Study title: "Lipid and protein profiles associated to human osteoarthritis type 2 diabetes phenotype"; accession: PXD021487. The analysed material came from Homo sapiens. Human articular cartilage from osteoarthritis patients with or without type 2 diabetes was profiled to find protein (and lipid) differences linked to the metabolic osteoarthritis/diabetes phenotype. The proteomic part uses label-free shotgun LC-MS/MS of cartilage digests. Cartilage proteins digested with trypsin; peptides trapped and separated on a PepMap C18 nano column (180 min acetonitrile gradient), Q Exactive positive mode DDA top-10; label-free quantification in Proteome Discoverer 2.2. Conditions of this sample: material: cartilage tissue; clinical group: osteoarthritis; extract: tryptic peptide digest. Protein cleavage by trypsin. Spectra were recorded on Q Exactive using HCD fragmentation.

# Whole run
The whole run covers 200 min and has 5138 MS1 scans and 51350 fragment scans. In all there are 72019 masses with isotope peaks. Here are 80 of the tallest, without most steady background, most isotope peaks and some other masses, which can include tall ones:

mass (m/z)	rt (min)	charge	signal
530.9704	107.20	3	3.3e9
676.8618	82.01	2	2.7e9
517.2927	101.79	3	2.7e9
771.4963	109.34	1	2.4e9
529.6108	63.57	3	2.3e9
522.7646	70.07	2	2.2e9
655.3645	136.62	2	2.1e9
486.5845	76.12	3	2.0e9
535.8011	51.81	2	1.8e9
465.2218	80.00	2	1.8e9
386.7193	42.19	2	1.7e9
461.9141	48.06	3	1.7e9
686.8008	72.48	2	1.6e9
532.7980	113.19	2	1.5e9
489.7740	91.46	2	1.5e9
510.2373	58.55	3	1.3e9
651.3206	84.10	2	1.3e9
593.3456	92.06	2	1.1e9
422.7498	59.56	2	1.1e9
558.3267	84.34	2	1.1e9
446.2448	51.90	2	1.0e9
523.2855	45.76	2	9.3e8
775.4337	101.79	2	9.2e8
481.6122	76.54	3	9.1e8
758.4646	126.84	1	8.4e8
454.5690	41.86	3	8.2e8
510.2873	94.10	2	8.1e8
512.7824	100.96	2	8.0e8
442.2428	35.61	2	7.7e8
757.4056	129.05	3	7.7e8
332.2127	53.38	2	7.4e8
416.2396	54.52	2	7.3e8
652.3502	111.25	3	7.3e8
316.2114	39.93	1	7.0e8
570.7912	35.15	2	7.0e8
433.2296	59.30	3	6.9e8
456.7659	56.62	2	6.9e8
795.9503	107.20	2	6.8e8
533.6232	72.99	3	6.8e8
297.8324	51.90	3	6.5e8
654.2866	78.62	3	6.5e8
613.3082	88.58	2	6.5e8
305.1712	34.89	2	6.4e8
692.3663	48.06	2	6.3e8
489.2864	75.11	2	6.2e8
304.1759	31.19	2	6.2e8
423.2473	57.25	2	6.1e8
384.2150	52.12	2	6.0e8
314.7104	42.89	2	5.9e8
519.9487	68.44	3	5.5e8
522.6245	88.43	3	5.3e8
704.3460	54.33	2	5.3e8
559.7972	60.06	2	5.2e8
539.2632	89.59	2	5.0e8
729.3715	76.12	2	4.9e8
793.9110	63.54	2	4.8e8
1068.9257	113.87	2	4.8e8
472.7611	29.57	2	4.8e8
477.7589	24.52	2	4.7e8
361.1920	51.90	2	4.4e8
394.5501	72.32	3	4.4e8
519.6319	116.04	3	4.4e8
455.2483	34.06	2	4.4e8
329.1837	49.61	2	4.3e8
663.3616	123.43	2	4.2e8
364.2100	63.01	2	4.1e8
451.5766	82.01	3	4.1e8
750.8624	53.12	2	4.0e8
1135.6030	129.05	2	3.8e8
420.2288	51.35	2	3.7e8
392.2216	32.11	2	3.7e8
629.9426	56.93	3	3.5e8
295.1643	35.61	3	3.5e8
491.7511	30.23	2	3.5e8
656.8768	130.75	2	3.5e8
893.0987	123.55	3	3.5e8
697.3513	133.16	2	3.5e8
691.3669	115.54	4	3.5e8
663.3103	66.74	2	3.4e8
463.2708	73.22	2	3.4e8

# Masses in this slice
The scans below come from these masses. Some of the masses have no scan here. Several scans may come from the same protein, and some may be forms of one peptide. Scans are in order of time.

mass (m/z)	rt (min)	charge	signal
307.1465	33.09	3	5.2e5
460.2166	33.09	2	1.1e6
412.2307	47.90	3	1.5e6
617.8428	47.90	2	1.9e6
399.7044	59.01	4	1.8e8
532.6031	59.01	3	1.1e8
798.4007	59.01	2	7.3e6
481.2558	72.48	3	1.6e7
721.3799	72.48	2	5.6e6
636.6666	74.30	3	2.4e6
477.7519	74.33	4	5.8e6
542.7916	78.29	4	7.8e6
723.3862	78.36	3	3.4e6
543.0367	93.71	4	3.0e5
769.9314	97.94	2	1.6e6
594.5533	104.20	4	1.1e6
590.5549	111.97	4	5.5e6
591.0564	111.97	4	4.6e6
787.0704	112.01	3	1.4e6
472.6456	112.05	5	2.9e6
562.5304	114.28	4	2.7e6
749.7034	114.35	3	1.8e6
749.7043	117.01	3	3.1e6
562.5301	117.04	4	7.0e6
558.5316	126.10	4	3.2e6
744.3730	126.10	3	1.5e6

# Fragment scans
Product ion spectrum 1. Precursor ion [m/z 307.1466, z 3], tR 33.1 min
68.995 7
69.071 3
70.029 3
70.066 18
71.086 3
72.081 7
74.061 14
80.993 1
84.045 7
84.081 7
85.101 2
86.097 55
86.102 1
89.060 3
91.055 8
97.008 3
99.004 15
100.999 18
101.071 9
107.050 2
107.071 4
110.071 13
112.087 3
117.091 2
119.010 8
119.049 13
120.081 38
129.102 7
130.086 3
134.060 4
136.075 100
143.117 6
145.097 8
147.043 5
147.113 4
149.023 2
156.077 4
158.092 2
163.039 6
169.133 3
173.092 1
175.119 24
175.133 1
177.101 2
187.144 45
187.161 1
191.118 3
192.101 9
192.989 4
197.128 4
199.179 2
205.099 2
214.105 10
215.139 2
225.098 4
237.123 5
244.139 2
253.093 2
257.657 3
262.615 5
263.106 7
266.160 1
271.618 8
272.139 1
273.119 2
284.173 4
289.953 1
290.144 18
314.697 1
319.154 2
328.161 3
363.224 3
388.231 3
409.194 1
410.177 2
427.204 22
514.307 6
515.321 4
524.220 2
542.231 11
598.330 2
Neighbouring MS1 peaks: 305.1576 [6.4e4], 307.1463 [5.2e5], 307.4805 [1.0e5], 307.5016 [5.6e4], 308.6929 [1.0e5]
Interpretation: YTLDHDR, very high, 99%
Protein: Hyaluronan and proteoglycan link protein 1 (HAPLN1, P10915)
What each peak is: y1+ (175.119) | y2+ (290.144) | y3+ (427.204) | y3++ (214.105) | y4+ (542.231) | y4++ (271.618) | y5++ (328.161) | y1-NH3+ (158.092) | y2-NH3+ (273.119) | y3-H2O+ (409.194) | y3-NH3+ (410.177) | y3-H2O++ (205.099) | y4-H2O+ (524.220) | y4-H2O++ (262.615) | y4-NH3++ (263.106) | y5-H2O++ (319.154) | a2+ (237.123) | int TL-CO (187.144) | int TL-H2O (197.128) | int TL (215.139) | int DH-CO (225.098) | int DH (253.093) | immonium T (74.061) | immonium L/I (86.097) | immonium H (110.071) | immonium R-NH3 (112.087) | immonium Y (136.075)

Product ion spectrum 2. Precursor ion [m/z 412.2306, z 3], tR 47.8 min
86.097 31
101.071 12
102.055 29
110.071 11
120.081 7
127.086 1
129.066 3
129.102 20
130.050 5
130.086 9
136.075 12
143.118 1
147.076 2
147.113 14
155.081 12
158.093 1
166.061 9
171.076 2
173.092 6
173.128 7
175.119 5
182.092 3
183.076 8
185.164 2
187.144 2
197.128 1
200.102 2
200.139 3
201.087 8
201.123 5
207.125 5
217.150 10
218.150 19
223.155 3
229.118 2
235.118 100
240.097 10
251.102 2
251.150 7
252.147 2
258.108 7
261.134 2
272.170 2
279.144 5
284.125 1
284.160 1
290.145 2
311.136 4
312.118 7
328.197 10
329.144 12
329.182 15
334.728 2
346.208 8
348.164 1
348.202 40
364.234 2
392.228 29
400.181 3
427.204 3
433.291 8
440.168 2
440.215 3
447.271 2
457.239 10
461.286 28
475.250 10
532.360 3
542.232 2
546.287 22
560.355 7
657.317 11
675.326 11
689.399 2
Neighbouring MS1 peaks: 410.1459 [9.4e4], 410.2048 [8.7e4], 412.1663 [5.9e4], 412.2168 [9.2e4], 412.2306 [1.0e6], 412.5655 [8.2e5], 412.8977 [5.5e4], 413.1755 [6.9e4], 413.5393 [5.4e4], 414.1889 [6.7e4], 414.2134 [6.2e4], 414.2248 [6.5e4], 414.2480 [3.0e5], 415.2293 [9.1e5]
Interpretation: PHLLVEAEQAK, very high, 99%
Protein: Hyaluronan and proteoglycan link protein 1 (HAPLN1, P10915)
What each peak is: y1+ (147.113) | y2+ (218.150) | y3+ (346.208) | y4+ (475.250) | y5+ (546.287) | y6+ (675.326) | b2+ (235.118) | b3+ (348.202) | b4+ (461.286) | b5+ (560.355) | b6+ (689.399) | y1-H2O+ (129.102) | y1-NH3+ (130.086) | y2-H2O+ (200.139) | y2-NH3+ (201.123) | y3-H2O+ (328.197) | y3-NH3+ (329.182) | y4-H2O+ (457.239) | y6-H2O+ (657.317) | a2+ (207.125) | a4+ (433.291) | a5+ (532.360) | int EA-CO (173.092) | int EA-H2O (183.076) | int QA (200.102) | int EA (201.087) | int HL-CO (223.155) | int VE (229.118) | int EQ-H2O (240.097) | int HL (251.150) | int EQ (258.108) | int AEQ-H2O (311.136) | int AEQ (329.144) | int HLL (364.234) | int AEQA (400.181) | immonium L/I (86.097) | immonium Q (101.071) | immonium E (102.055) | immonium H (110.071)

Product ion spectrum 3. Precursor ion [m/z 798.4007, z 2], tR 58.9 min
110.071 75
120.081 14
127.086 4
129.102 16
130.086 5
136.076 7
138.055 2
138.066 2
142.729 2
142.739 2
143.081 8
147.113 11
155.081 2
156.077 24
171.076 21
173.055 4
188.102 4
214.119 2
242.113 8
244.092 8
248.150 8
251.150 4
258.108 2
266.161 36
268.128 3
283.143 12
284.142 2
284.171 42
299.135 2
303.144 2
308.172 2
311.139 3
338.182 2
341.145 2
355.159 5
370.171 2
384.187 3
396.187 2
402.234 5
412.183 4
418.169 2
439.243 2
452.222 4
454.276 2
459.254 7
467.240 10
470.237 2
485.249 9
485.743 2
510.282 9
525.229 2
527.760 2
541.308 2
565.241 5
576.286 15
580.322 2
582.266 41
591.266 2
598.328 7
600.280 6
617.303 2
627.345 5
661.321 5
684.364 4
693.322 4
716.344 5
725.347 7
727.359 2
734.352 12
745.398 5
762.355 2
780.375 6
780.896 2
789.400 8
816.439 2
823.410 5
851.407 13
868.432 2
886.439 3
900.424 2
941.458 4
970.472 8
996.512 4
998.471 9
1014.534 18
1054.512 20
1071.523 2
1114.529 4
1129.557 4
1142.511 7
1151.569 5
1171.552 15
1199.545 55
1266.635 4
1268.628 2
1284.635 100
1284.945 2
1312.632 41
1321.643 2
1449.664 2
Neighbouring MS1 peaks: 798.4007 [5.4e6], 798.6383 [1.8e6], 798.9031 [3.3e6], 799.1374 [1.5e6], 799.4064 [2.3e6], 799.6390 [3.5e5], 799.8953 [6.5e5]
Interpretation: FYRDPTAFGSGIHK, very high, 99%
Protein: Hyaluronan and proteoglycan link protein 1 (HAPLN1, P10915)
What each peak is: y1+ (147.113) | y2+ (284.171) | y4+ (454.276) | y5+ (541.308) | y6+ (598.328) | y7+ (745.398) | y8+ (816.439) | y10+ (1014.534) | y11+ (1129.557) | b2+ (311.139) | b3+ (467.240) | b4+ (582.266) | b7+ (851.407) | b8+ (998.471) | b11+ (1199.545) | b11++ (600.280) | b12+ (1312.632) | b13++ (725.347) | y1-H2O+ (129.102) | y1-NH3+ (130.086) | y2-H2O+ (266.161) | y6-H2O+ (580.322) | y12-NH3+ (1268.628) | b4-NH3+ (565.241) | b6-H2O+ (762.355) | b11-H2O++ (591.266) | b13-H2O++ (716.344) | a2+ (283.143) | a3+ (439.243) | a7+ (823.410) | a8+ (970.472) | a11+ (1171.552) | a12+ (1284.635) | p-H2O++ (789.400) | int IH (251.150) | int GIH (308.172) | int RDPT (470.237) | immonium H (110.071) | immonium F (120.081) | immonium Y (136.076)

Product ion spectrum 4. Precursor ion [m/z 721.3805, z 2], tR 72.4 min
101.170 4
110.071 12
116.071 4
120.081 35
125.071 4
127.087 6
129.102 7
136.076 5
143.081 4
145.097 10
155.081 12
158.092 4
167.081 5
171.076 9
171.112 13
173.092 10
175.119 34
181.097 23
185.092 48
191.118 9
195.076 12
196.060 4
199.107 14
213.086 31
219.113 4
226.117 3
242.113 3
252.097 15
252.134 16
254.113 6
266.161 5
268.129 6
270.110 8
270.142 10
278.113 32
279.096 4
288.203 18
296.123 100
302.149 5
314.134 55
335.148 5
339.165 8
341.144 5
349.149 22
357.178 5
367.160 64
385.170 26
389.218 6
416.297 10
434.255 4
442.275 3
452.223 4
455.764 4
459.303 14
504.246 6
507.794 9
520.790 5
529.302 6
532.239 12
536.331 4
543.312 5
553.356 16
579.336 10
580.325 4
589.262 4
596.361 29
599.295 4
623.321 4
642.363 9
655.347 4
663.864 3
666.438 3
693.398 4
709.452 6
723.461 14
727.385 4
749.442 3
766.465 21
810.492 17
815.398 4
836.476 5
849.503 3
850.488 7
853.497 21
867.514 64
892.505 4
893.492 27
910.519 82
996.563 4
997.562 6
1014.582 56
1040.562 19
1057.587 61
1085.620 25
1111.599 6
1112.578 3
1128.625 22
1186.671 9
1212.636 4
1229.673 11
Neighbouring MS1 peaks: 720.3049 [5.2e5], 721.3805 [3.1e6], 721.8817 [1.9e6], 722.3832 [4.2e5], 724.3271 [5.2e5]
Interpretation: DPTAFGSGIHK(+43.01)IR, high, 90%
Protein: Hyaluronan and proteoglycan link protein 1 (HAPLN1, P10915)
What each peak is: y1+ (175.119) | y2+ (288.203) | y3+ (459.303) | y4+ (596.361) | y5+ (709.452) | y6+ (766.465) | y7+ (853.497) | y8+ (910.519) | y8++ (455.764) | y9+ (1057.587) | y9++ (529.302) | y10+ (1128.625) | y11+ (1229.673) | y12++ (663.864) | b2+ (213.086) | b3+ (314.134) | b4+ (385.170) | b5+ (532.239) | b6+ (589.262) | y1-NH3+ (158.092) | y3-NH3+ (442.275) | y4-NH3+ (579.336) | y6-NH3+ (749.442) | y7-NH3+ (836.476) | y8-H2O+ (892.505) | y8-NH3+ (893.492) | y9-NH3+ (1040.562) | y9-NH3++ (520.790) | y10-NH3+ (1111.599) | y11-NH3+ (1212.636) | y12-NH3++ (655.347) | b2-H2O+ (195.076) | b3-H2O+ (296.123) | b4-H2O+ (367.160) | a2+ (185.092) | a4+ (357.178) | a5+ (504.246) | int TA-CO (145.097) | int TA-H2O (155.081) | int GI (171.112) | int TA (173.092) | int PT-H2O (181.097) | int AF-CO (191.118) | int PT (199.107) | int AF (219.113) | int PTA-H2O (252.134) | int PTA (270.142) | int FGSG (349.149) | immonium H (110.071) | immonium F (120.081)

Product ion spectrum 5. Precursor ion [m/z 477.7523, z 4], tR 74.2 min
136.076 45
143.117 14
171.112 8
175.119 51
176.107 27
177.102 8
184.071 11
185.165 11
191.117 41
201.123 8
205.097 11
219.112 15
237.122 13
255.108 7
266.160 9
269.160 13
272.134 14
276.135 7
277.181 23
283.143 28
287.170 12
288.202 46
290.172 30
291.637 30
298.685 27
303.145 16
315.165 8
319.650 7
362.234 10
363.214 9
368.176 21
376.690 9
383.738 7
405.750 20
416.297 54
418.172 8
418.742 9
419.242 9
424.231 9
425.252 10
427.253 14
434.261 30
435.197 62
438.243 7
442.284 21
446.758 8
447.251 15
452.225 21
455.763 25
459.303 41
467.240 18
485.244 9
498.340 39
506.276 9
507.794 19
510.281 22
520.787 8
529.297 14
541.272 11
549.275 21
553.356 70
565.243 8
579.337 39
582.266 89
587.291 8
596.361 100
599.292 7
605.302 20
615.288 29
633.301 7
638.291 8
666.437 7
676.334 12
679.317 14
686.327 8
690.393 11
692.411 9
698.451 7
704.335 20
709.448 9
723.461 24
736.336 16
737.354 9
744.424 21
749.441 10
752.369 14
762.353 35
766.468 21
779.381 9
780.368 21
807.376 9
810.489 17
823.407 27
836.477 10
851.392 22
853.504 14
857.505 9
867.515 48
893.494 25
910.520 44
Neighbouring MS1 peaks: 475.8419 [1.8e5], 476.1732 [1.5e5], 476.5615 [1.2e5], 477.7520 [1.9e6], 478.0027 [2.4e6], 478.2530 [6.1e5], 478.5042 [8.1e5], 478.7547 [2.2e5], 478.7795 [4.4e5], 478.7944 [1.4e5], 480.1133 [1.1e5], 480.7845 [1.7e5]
Against scan 4, this peptide measures about 466.23 Da heavier. Recurring here: scan 4's y3+, y4+, y5+, y6+, y7+, y8+, y8++ and y9++. Shifted by that mass: that scan's b2+ to 679.317 (b5+ here), b3+ to 780.368 (b6+ here).
Interpretation: FYRDPTAFGSGIHK(+43.01)IR, high, 90%
Protein: Hyaluronan and proteoglycan link protein 1 (HAPLN1, P10915)
What each peak is: y1+ (175.119) | y2+ (288.202) | y3+ (459.303) | y4+ (596.361) | y4++ (298.685) | y5+ (709.448) | y6+ (766.468) | y6++ (383.738) | y7+ (853.504) | y7++ (427.253) | y8+ (910.520) | y8++ (455.763) | y9++ (529.297) | b3+ (467.240) | b4+ (582.266) | b4++ (291.637) | b5+ (679.317) | b6+ (780.368) | y4-NH3+ (579.337) | y4-NH3++ (290.172) | y6-NH3+ (749.441) | y7-NH3+ (836.477) | y7-NH3++ (418.742) | y8-NH3+ (893.494) | y8-H2O++ (446.758) | y8-NH3++ (447.251) | y9-NH3++ (520.787) | b4-NH3+ (565.243) | b6-H2O+ (762.353) | a2+ (283.143) | a6+ (752.369) | int GI-CO (143.117) | int GI (171.112) | int FG-CO (177.102) | int AF-CO (191.117) | int FG (205.097) | int AF (219.112) | int RD (272.134) | int AFG (276.135) | int GSGI (315.165) | int YRD (435.197) | immonium Y (136.076) | y7-NH3++ isotope (419.242)

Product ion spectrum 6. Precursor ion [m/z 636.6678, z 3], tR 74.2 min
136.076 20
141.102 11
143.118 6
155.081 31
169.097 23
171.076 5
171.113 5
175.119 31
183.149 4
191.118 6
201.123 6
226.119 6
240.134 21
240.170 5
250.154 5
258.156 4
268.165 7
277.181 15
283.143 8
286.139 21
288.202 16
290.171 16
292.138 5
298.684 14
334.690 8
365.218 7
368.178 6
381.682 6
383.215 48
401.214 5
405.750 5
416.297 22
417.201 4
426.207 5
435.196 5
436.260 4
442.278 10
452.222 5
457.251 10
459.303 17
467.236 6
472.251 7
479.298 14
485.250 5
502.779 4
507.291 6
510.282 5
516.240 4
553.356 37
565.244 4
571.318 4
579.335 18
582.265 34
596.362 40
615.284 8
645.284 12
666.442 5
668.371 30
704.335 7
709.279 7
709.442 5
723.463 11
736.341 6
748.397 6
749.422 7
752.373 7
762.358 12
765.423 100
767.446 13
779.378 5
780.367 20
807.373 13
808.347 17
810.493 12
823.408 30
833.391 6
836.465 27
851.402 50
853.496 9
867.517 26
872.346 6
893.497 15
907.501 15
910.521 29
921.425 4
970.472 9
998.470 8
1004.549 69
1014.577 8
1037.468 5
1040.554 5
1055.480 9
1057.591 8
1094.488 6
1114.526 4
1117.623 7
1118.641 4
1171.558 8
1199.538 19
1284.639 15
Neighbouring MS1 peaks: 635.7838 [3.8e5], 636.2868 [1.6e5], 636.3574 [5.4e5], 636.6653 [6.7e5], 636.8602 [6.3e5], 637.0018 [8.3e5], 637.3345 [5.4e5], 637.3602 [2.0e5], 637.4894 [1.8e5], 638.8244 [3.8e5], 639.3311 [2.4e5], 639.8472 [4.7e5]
The same neutral mass as scan 5, at another charge and at about the same time. Shared peaks include that scan's y1+, y2+, y3+, y4+, y4++, y5+, y7+ and y8+.
Interpretation: FYRDPTAFGSGIHK(+43.01)IR, high, 90%
Protein: Hyaluronan and proteoglycan link protein 1 (HAPLN1, P10915)
What each peak is: y1+ (175.119) | y2+ (288.202) | y3+ (459.303) | y4+ (596.362) | y4++ (298.684) | y5+ (709.442) | y7+ (853.496) | y8+ (910.521) | y9+ (1057.591) | b3+ (467.236) | b4+ (582.265) | b6+ (780.367) | b7+ (851.402) | b7++ (426.207) | b8+ (998.470) | b9+ (1055.480) | b11+ (1199.538) | y3-NH3+ (442.278) | y4-NH3+ (579.335) | y4-NH3++ (290.171) | y7-NH3+ (836.465) | y8-NH3+ (893.497) | y9-NH3+ (1040.554) | b4-NH3+ (565.244) | b6-H2O+ (762.358) | b6-H2O++ (381.682) | b7-H2O+ (833.391) | b7-H2O++ (417.201) | b9-H2O+ (1037.468) | a2+ (283.143) | a6+ (752.373) | a7+ (823.408) | a8+ (970.472) | int YRD (435.196) | immonium Y (136.076)

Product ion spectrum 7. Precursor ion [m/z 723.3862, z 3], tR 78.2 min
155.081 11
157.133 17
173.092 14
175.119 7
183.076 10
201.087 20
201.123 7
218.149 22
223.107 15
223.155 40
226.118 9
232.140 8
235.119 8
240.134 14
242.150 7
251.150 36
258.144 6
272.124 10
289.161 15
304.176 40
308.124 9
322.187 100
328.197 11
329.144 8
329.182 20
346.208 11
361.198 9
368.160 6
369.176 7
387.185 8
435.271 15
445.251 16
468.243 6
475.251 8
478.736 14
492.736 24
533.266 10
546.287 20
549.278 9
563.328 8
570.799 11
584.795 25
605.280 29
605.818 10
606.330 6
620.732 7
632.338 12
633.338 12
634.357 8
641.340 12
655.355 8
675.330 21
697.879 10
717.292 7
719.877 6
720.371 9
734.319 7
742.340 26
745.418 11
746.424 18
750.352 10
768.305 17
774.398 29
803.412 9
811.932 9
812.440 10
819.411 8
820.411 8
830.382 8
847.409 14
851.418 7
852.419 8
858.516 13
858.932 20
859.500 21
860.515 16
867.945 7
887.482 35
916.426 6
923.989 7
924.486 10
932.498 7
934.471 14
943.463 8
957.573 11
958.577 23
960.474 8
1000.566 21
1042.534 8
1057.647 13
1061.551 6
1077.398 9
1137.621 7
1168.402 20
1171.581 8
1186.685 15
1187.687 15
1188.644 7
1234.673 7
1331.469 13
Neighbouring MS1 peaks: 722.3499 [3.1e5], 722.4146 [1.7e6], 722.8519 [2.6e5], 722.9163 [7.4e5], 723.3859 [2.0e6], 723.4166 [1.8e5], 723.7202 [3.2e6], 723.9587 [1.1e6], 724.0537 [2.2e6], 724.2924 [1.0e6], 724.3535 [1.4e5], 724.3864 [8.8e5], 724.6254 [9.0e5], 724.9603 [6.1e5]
Compared with scan 2, this peptide measures about 933.47 Da heavier. Recurring here: that scan's y2+, y3+, y4+, y5+ and y6+.
Interpretation: AIHIQAENGPHLLVEAEQAK, very high, 99%
Protein: Hyaluronan and proteoglycan link protein 1 (HAPLN1, P10915)
What each peak is: y2+ (218.149) | y3+ (346.208) | y4+ (475.251) | y5+ (546.287) | y6+ (675.330) | y7+ (774.398) | y8+ (887.482) | y9+ (1000.566) | y10+ (1137.621) | y11+ (1234.673) | y15++ (803.412) | y17++ (923.989) | b3+ (322.187) | b4+ (435.271) | b5+ (563.328) | b9+ (934.471) | b11++ (584.795) | b12++ (641.340) | b13++ (697.879) | b15++ (811.932) | y2-NH3+ (201.123) | y3-H2O+ (328.197) | y3-NH3+ (329.182) | y16-NH3++ (858.932) | b3-H2O+ (304.176) | b12-H2O++ (632.338) | a2+ (157.133) | int QAE (329.144) | b15++ isotope (812.440) | y17++ isotope (924.486)
Further peaks fit a co-eluting peptide: EKEVVLLVATEGR (2+, m/z 721.91): y1+ (175.119) | y2+ (232.140) | b2+ (258.144) | b3+ (387.185) | y5+ (533.266) | y7+ (745.418) | y9+ (957.573)

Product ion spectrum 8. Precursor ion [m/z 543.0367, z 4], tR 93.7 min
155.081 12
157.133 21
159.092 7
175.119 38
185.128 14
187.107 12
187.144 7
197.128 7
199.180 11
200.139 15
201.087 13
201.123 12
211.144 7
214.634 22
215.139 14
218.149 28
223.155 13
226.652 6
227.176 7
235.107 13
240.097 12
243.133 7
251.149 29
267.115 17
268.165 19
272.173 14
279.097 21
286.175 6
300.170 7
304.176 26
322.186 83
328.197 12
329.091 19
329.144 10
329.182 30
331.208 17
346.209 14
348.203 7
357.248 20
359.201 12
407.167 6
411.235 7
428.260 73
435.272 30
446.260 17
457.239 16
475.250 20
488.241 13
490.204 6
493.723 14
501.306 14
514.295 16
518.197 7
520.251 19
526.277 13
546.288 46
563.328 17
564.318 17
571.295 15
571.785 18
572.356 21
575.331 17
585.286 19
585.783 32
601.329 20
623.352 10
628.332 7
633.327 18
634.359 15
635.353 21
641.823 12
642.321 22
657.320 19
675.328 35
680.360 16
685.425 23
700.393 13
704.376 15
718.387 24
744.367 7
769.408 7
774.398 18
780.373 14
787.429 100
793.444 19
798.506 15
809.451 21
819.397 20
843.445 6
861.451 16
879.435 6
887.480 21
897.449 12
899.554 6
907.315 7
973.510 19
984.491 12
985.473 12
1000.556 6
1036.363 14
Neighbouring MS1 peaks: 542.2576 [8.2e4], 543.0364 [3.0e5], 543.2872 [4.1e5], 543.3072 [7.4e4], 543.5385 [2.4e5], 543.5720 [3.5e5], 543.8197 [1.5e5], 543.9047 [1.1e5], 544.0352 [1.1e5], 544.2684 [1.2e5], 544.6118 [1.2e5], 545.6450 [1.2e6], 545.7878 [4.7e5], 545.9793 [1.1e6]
Relative to scan 7, the neutral mass is about 0.98 Da heavier. The peaks in common include scan 7's y2+, y3+, y4+, y5+, y6+, y7+, y8+ and y9+. Shifted by that mass, divided by the ion's charge: that scan's b11++ to 585.286, b12++ to 641.823.
Interpretation: AIHIQAEN(+0.98)GPHLLVEAEQAK, high, 95%
Protein: Hyaluronan and proteoglycan link protein 1 (HAPLN1, P10915)
What each peak is: y2+ (218.149) | y3+ (346.209) | y4+ (475.250) | y5+ (546.288) | y6+ (675.328) | y7+ (774.398) | y8+ (887.480) | y9+ (1000.556) | b2+ (185.128) | b3+ (322.186) | b4+ (435.272) | b5+ (563.328) | b6+ (634.359) | b11++ (585.286) | b12++ (641.823) | y2-H2O+ (200.139) | y2-NH3+ (201.123) | y3-H2O+ (328.197) | y3-NH3+ (329.182) | y4-H2O+ (457.239) | y6-H2O+ (657.320) | y18-NH3++ (984.491) | b3-H2O+ (304.176) | a2+ (157.133) | int QAE (329.144) | int PHL (348.203) | int N(+0.98)GPH (407.167)

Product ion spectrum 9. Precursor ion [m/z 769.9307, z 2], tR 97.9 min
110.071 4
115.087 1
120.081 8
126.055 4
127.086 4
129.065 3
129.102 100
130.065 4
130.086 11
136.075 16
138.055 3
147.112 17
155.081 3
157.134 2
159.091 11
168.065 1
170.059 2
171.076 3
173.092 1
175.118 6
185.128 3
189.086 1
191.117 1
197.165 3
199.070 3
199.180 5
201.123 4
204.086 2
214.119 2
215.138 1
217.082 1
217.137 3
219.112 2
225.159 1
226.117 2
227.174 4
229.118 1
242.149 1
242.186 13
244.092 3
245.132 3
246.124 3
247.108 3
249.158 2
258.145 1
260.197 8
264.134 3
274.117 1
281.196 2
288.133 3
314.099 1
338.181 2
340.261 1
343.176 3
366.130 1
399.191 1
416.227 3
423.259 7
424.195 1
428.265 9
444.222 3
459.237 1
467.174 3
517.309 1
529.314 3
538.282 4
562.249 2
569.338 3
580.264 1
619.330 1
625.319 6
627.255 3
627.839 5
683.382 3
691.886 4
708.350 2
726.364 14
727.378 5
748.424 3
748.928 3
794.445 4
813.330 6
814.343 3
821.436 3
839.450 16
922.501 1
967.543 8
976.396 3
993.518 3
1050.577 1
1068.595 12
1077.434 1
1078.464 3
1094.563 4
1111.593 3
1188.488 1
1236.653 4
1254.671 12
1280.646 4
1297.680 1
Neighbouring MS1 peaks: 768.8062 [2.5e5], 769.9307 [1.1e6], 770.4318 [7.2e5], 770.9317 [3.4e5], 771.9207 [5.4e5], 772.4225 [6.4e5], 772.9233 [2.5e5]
Interpretation: (+43.01)-IKWTKLTSDYLK, moderate, 70%; else IKWTK(+43.01)LTSDYLK, very low, 10%; else IK(+43.01)WTKLTSDYLK, very low, 10%
Protein: Hyaluronan and proteoglycan link protein 1 (HAPLN1, P10915)
What each peak is for the first candidate: y1+ (147.112) | y2+ (260.197) | y3+ (423.259) | y4+ (538.282) | y5+ (625.319) | y6+ (726.364) | y7+ (839.450) | y8+ (967.543) | y9+ (1068.595) | y10+ (1254.671) | y10++ (627.839) | y11++ (691.886) | y1-NH3+ (130.086) | y2-H2O+ (242.186) | y6-H2O+ (708.350) | y7-H2O+ (821.436) | y9-H2O+ (1050.577) | y10-H2O+ (1236.653) | y10-NH3++ (619.330) | b5-NH3+ (683.382) | a1+ (129.102) | int TS-H2O (171.076) | int TS (189.086) | int LT (215.138) | int WT (288.133) | int SDY (366.130) | int KWT (416.227) | int TSDY (467.174) | int WTKL (529.314) | immonium Y (136.075) | immonium W (159.091)

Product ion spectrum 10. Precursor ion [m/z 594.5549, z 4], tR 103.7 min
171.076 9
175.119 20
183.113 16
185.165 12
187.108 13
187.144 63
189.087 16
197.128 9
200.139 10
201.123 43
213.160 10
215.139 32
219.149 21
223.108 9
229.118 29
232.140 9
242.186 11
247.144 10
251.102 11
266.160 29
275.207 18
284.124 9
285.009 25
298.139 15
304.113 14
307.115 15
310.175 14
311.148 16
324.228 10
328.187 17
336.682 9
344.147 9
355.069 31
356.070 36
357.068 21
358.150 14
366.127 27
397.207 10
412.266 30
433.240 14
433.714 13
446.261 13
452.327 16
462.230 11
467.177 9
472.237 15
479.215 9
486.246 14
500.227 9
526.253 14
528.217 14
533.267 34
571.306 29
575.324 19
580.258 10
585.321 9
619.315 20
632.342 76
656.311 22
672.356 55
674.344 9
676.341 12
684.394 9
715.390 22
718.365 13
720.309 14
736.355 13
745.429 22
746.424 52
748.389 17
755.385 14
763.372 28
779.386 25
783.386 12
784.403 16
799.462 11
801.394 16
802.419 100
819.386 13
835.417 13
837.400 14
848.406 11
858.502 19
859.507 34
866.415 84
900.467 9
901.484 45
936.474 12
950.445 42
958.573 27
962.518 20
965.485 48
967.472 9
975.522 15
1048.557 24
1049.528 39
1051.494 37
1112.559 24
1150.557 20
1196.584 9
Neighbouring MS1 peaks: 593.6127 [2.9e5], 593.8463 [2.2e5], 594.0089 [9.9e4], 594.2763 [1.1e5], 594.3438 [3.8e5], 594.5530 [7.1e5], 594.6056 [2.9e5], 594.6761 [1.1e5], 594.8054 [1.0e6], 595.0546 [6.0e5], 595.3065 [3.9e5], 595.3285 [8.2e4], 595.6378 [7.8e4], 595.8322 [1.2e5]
Interpretation: LTSDYLKEVDVFVSM(+15.99)GYHKK, very high, 99%
Protein: Hyaluronan and proteoglycan link protein 1 (HAPLN1, P10915)
What each peak is: y2+ (275.207) | y3+ (412.266) | y4+ (575.324) | y5+ (632.342) | y6+ (779.386) | y7+ (866.415) | y7++ (433.714) | y8+ (965.485) | y9+ (1112.559) | b2+ (215.139) | b5+ (580.258) | b13++ (755.385) | y6-CH4SO+ (715.390) | y7-CH4SO+ (802.419) | y7-H2O+ (848.406) | y8-CH4SO+ (901.484) | y9-CH4SO+ (1048.557) | b2-H2O+ (197.128) | a2+ (187.144) | int TSD (304.113) | int GYH (358.150) | int SDY (366.127) | int VFVS (433.240) | int TSDY (467.177) | int KEVD (472.237) | int SDYL (479.215) | int GYHK (486.246)

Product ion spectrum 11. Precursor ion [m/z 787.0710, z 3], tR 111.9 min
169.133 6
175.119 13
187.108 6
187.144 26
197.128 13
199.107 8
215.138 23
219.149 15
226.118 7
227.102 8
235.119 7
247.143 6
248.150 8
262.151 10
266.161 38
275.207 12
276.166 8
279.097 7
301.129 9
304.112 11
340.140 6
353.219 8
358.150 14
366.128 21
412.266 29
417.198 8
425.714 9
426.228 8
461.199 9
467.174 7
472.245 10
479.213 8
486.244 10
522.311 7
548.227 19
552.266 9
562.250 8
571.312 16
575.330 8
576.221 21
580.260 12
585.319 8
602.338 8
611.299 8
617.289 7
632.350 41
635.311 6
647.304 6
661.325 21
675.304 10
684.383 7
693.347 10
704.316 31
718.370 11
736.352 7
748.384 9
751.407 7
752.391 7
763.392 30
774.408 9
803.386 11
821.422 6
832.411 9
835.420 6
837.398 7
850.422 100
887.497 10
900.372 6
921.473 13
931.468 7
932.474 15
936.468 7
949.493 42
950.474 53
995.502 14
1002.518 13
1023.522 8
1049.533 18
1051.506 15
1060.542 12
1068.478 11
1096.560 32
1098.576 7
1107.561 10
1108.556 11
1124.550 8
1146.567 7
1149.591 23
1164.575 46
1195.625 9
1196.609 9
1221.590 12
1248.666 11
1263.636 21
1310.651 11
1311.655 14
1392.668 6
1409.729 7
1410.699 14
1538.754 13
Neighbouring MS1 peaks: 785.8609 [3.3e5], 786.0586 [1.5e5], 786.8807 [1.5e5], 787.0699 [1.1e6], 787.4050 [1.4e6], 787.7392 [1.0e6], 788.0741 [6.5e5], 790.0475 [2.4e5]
Relative to scan 10, the neutral mass is about 16.00 Da lighter. The peaks in common include scan 10's b2+, b5+, y2+, y3+, y4+ and y5+. Moved by the same mass, divided by the ion's charge: scan 10's y6+ to 763.392, y7+ to 850.422, y7++ to 425.714, y8+ to 949.493, y9+ to 1096.560.
Interpretation: LTSDYLKEVDVFVSMGYHKK, very high, 99%
Protein: Hyaluronan and proteoglycan link protein 1 (HAPLN1, P10915)
What each peak is: y2+ (275.207) | y3+ (412.266) | y4+ (575.330) | y5+ (632.350) | y6+ (763.392) | y7+ (850.422) | y7++ (425.714) | y8+ (949.493) | y9+ (1096.560) | y10+ (1195.625) | y11+ (1310.651) | y12+ (1409.729) | y13+ (1538.754) | b2+ (215.138) | b4+ (417.198) | b5+ (580.260) | b6+ (693.347) | b8+ (950.474) | b10+ (1164.575) | b11+ (1263.636) | b12+ (1410.699) | y7-H2O+ (832.411) | y8-H2O+ (931.468) | b2-H2O+ (197.128) | b5-H2O+ (562.250) | b8-H2O+ (932.474) | b10-H2O+ (1146.567) | a2+ (187.144) | a5+ (552.266) | int VS (187.108) | int VF-CO (219.149) | int VF (247.143) | int HK (266.161) | int DY (279.097) | int YH (301.129) | int TSD (304.112) | int GYH (358.150) | int SDY (366.128) | int TSDY (467.174) | int SDYL (479.213) | int GYHK (486.244) | y11+ isotope (1311.655)

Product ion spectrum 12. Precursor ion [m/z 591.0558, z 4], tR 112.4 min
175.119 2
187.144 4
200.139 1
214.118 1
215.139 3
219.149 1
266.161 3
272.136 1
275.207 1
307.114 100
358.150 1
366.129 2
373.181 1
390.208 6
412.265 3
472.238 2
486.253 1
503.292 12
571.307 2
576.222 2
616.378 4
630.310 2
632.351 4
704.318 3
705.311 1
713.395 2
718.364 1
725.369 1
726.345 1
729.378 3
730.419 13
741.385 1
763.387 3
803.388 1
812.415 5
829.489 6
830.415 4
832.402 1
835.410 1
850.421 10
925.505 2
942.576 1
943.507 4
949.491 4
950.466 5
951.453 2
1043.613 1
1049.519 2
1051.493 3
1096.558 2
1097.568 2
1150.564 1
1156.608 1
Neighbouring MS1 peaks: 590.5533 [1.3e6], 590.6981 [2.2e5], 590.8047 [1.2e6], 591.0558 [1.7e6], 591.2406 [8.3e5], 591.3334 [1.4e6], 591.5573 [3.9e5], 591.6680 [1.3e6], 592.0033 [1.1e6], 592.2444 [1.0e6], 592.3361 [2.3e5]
Interpretation: LTSDYLKEVDVFVSMGYHKK isolated at M+2, high, 90%
Protein: Hyaluronan and proteoglycan link protein 1 (HAPLN1, P10915)
What each peak is: y2+ (275.207) | y3+ (412.265) | y5+ (632.351) | y6+ (763.387) | y7+ (850.421) | y8+ (949.491) | y9+ (1096.558) | b2+ (215.139) | y7-H2O+ (832.402) | a2+ (187.144) | y9+ isotope (1097.568)

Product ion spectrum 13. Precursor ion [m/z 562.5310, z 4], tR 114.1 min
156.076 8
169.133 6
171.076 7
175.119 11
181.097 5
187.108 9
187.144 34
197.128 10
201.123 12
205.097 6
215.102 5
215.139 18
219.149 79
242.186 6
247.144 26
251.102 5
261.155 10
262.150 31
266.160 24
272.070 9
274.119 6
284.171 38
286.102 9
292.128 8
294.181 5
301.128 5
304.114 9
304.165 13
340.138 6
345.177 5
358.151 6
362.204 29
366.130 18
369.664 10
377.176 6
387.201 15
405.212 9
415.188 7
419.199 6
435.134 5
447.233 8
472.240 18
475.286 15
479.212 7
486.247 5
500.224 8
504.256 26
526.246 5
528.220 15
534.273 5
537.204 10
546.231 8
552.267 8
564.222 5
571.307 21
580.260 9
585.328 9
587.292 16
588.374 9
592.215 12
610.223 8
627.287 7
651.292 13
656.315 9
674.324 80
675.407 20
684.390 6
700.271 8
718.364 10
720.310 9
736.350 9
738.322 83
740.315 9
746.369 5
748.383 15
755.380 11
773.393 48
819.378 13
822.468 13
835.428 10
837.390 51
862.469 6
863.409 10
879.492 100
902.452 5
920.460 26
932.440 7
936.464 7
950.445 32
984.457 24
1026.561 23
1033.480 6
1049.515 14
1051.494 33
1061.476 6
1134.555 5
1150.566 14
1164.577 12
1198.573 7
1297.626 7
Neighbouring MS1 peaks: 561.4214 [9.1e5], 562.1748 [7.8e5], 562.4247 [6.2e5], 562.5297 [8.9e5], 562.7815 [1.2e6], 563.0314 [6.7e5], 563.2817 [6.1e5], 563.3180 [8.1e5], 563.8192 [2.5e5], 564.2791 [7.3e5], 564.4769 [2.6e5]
Compared with scan 10, this peptide measures about 128.10 Da lighter. Shared peaks include scan 10's b2+ and b5+. Moved by the same mass: that scan's y3+ to 284.171 (y2+ here), y4+ to 447.233 (y3+ here), y5+ to 504.256 (y4+ here), y6+ to 651.292 (y5+ here), y7+ to 738.322 (y6+ here).
Interpretation: LTSDYLKEVDVFVSM(+15.99)GYHK, very high, 99%
Protein: Hyaluronan and proteoglycan link protein 1 (HAPLN1, P10915)
What each peak is: y2+ (284.171) | y3+ (447.233) | y4+ (504.256) | y5+ (651.292) | y6+ (738.322) | y6++ (369.664) | y7+ (837.390) | y7++ (419.199) | y8+ (984.457) | y11+ (1297.626) | b2+ (215.139) | b5+ (580.260) | b10+ (1164.577) | y2-H2O+ (266.160) | y4-H2O+ (486.247) | y5-CH4SO+ (587.292) | y6-CH4SO+ (674.324) | y6-H2O+ (720.310) | y7-CH4SO+ (773.393) | y7-H2O+ (819.378) | y7-CH4SO++ (387.201) | y8-CH4SO+ (920.460) | y10-CH4SO+ (1134.555) | b2-H2O+ (197.128) | a2+ (187.144) | a5+ (552.267) | int TSD-H2O (286.102) | int TSD (304.114) | int GYH (358.151) | int SDY (366.130) | int KEVD (472.240) | int SDYL (479.212)

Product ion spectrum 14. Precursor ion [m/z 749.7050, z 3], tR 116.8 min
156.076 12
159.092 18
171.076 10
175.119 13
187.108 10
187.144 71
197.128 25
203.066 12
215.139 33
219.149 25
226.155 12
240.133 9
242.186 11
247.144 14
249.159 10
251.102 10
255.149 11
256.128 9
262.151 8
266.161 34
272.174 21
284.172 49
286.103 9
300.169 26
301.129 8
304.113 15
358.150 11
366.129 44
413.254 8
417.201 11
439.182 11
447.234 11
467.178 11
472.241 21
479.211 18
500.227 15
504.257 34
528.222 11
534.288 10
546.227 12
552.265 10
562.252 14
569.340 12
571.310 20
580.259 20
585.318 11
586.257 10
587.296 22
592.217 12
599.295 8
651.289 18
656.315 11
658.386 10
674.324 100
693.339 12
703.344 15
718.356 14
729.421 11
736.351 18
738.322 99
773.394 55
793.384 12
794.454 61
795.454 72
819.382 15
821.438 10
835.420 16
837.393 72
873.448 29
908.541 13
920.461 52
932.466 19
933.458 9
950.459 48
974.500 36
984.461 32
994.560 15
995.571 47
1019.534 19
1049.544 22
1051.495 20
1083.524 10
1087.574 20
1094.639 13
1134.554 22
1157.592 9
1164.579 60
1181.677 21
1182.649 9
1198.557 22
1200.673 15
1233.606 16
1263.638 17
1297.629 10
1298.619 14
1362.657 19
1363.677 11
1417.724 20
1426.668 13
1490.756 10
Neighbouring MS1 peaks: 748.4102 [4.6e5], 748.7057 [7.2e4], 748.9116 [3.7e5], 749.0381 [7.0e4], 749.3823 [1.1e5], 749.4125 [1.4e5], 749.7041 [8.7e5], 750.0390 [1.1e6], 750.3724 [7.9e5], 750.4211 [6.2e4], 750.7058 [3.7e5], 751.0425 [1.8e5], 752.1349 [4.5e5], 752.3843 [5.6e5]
Same neutral mass as scan 13, at another charge, but 3 min later. The peaks in common include that scan's y2+, y3+, y4+, y5+, y6+, y7+, y8+ and y11+.
Interpretation: LTSDYLKEVDVFVSM(+15.99)GYHK, very high, 99%
Protein: Hyaluronan and proteoglycan link protein 1 (HAPLN1, P10915)
What each peak is: y2+ (284.172) | y3+ (447.234) | y4+ (504.257) | y5+ (651.289) | y6+ (738.322) | y7+ (837.393) | y8+ (984.461) | y9+ (1083.524) | y10+ (1198.557) | y11+ (1297.629) | y12+ (1426.668) | b2+ (215.139) | b4+ (417.201) | b5+ (580.259) | b6+ (693.339) | b7+ (821.438) | b9+ (1049.544) | b10+ (1164.579) | b11+ (1263.638) | y2-H2O+ (266.161) | y5-CH4SO+ (587.296) | y6-CH4SO+ (674.324) | y7-CH4SO+ (773.394) | y7-H2O+ (819.382) | y8-CH4SO+ (920.461) | y9-CH4SO+ (1019.534) | y10-CH4SO+ (1134.554) | y13-CH4SO+ (1490.756) | b2-H2O+ (197.128) | b5-H2O+ (562.252) | b8-H2O+ (932.466) | b8-NH3+ (933.458) | a2+ (187.144) | a5+ (552.265) | int TSD-H2O (286.103) | int TSD (304.113) | int GYH (358.150) | int SDY (366.129) | int TSDY (467.178) | int KEVD (472.241) | int SDYL (479.211) | int YLKE (534.288)
Further peaks fit a co-eluting peptide: WLLLTGISAQQNR (2+, m/z 750.42): y1+ (175.119) | b2+ (300.169) | b3+ (413.254) | y6+ (703.344) | y8+ (873.448) | y9+ (974.500) | y11+ (1200.673)

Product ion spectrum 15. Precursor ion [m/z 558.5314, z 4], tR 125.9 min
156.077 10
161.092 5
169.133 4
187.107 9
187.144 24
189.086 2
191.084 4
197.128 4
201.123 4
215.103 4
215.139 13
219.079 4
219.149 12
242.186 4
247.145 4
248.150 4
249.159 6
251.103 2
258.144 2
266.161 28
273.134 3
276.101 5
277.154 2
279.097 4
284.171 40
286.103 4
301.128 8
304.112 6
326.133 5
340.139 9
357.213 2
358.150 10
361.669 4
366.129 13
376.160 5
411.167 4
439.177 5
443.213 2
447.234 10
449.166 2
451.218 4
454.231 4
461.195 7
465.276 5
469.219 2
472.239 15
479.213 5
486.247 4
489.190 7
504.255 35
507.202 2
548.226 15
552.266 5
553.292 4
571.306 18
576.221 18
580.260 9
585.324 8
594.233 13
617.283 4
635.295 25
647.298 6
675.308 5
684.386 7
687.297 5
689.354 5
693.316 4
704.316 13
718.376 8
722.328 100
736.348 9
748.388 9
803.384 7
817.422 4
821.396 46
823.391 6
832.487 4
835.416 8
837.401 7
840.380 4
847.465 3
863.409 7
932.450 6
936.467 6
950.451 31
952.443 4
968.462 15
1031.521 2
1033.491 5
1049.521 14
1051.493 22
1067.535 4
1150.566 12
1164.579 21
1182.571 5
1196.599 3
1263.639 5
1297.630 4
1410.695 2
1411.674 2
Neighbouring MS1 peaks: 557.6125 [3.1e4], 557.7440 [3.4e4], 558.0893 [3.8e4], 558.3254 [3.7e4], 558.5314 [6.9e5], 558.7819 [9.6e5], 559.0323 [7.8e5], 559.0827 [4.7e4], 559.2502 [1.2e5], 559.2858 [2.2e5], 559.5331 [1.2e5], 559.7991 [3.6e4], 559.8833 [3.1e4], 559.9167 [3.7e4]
Relative to scan 14, the neutral mass is about 16.00 Da lighter. Shared peaks include that scan's b2+, b5+, b10+, b11+, y2+, y3+ and y4+. Moved by the same mass: scan 14's y5+ to 635.295, y6+ to 722.328, y7+ to 821.396, y8+ to 968.462, y9+ to 1067.535.
Interpretation: LTSDYLKEVDVFVSMGYHK, very high, 99%
Protein: Hyaluronan and proteoglycan link protein 1 (HAPLN1, P10915)
What each peak is: y2+ (284.171) | y3+ (447.234) | y4+ (504.255) | y5+ (635.295) | y6+ (722.328) | y6++ (361.669) | y7+ (821.396) | y8+ (968.462) | y9+ (1067.535) | b2+ (215.139) | b5+ (580.260) | b10+ (1164.579) | b11+ (1263.639) | y2-H2O+ (266.161) | y4-H2O+ (486.247) | y6-H2O+ (704.316) | y7-H2O+ (803.384) | y8-H2O+ (950.451) | y9-H2O+ (1049.521) | y14-H2O++ (817.422) | b2-H2O+ (197.128) | a2+ (187.144) | a5+ (552.266) | int TS-CO (161.092) | int VS (187.107) | int TS (189.086) | int SM-CO (191.084) | int VD (215.103) | int SM (219.079) | int VF-CO (219.149) | int LK (242.186) | int VF (247.145) | int YL-CO (249.159) | int DY-CO (251.103) | int KE (258.144) | int YH-CO (273.134) | int SMG (276.101) | int YL (277.154) | int DY (279.097) | int TSD-H2O (286.103) | int YH (301.128) | int TSD (304.112) | int KEV (357.213) | int GYH (358.150) | int SDY (366.129) | int EVDV (443.213) | int KEVD (472.239) | int SDYL (479.213) | int MGYH (489.190)

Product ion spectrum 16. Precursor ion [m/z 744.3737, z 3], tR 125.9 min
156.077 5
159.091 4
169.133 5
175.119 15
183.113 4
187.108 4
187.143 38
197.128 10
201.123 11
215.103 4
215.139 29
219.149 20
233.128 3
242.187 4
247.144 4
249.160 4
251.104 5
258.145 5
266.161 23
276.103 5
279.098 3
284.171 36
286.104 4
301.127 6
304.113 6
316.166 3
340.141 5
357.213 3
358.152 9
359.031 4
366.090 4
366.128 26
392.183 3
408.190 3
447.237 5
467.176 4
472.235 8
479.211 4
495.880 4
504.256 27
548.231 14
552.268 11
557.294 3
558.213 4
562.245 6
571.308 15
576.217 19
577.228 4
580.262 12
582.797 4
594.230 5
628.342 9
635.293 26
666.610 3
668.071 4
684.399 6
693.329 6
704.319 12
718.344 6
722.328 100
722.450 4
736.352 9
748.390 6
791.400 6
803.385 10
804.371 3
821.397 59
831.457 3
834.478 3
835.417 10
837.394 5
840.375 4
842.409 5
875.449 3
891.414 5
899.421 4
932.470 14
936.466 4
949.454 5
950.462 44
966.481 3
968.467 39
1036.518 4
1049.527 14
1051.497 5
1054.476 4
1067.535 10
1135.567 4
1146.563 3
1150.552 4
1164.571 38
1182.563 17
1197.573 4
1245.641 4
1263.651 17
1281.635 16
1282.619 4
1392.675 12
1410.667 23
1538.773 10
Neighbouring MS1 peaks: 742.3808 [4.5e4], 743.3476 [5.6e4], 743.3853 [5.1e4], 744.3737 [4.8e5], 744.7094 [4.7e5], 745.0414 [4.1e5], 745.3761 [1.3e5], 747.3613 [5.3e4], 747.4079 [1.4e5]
Same neutral mass as scan 15, at another charge and at about the same time. Recurring here: scan 15's y2+, y3+, y4+, y5+, y6+, y7+, y8+ and y9+.
Interpretation: LTSDYLKEVDVFVSMGYHK, very high, 99%
Protein: Hyaluronan and proteoglycan link protein 1 (HAPLN1, P10915)
What each peak is: y2+ (284.171) | y3+ (447.237) | y4+ (504.256) | y5+ (635.293) | y6+ (722.328) | y7+ (821.397) | y8+ (968.467) | y9+ (1067.535) | y10+ (1182.563) | y11+ (1281.635) | y12+ (1410.667) | y13+ (1538.773) | b2+ (215.139) | b5+ (580.262) | b10+ (1164.571) | b10++ (582.797) | b11+ (1263.651) | y2-H2O+ (266.161) | y6-H2O+ (704.319) | y7-H2O+ (803.385) | y7-NH3+ (804.371) | y8-H2O+ (950.462) | y9-H2O+ (1049.527) | y12-H2O+ (1392.675) | b2-H2O+ (197.128) | b5-H2O+ (562.245) | b8-H2O+ (932.470) | b10-H2O+ (1146.563) | b11-H2O+ (1245.641) | a2+ (187.143) | a5+ (552.268) | int VS (187.108) | int VD (215.103) | int VF-CO (219.149) | int LK (242.187) | int VF (247.144) | int DY-CO (251.104) | int KE (258.145) | int SMG (276.103) | int DY (279.098) | int TSD-H2O (286.104) | int YH (301.127) | int TSD (304.113) | int KEV (357.213) | int GYH (358.152) | int SDY (366.128) | int DYL (392.183) | int TSDY (467.176) | int SDYL (479.211)

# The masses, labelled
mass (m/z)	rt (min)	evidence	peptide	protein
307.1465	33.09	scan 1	YTLDHDR	HAPLN1
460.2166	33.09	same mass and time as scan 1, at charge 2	YTLDHDR	HAPLN1
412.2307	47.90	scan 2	PHLLVEAEQAK	HAPLN1
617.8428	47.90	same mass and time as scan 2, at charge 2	PHLLVEAEQAK	HAPLN1
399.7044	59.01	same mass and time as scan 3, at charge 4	FYRDPTAFGSGIHK	HAPLN1
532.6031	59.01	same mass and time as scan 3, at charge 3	FYRDPTAFGSGIHK	HAPLN1
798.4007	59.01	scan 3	FYRDPTAFGSGIHK	HAPLN1
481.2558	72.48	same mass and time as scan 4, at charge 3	DPTAFGSGIHK(+43.01)IR	HAPLN1
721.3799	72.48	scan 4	DPTAFGSGIHK(+43.01)IR	HAPLN1
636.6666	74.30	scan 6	FYRDPTAFGSGIHK(+43.01)IR	HAPLN1
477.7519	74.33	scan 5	FYRDPTAFGSGIHK(+43.01)IR	HAPLN1
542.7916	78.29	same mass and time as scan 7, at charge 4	AIHIQAENGPHLLVEAEQAK	HAPLN1
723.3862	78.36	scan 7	AIHIQAENGPHLLVEAEQAK	HAPLN1
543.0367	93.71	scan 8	AIHIQAEN(+0.98)GPHLLVEAEQAK	HAPLN1
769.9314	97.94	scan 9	(+43.01)-IKWTKLTSDYLK (site uncertain)	HAPLN1
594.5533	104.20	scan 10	LTSDYLKEVDVFVSM(+15.99)GYHKK	HAPLN1
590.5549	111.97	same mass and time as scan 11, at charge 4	LTSDYLKEVDVFVSMGYHKK	HAPLN1
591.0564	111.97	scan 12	LTSDYLKEVDVFVSMGYHKK isolated at M+2	HAPLN1
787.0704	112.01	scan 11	LTSDYLKEVDVFVSMGYHKK	HAPLN1
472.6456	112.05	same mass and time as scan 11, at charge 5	LTSDYLKEVDVFVSMGYHKK	HAPLN1
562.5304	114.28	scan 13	LTSDYLKEVDVFVSM(+15.99)GYHK	HAPLN1
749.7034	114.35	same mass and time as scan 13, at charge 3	LTSDYLKEVDVFVSM(+15.99)GYHK	HAPLN1
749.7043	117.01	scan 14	LTSDYLKEVDVFVSM(+15.99)GYHK	HAPLN1
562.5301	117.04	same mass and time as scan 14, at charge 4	LTSDYLKEVDVFVSM(+15.99)GYHK	HAPLN1
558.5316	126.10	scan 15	LTSDYLKEVDVFVSMGYHK	HAPLN1
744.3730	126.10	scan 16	LTSDYLKEVDVFVSMGYHK	HAPLN1

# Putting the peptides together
- Scans 1, 2, 3, 4, 5, 6, 7, 8, 9, 10, 11, 12, 13, 14, 15 and 16: 9 peptides of Hyaluronan and proteoglycan link protein 1 (HAPLN1, P10915). These scans cover residues 22-48 and 63-103 of its 354 residues.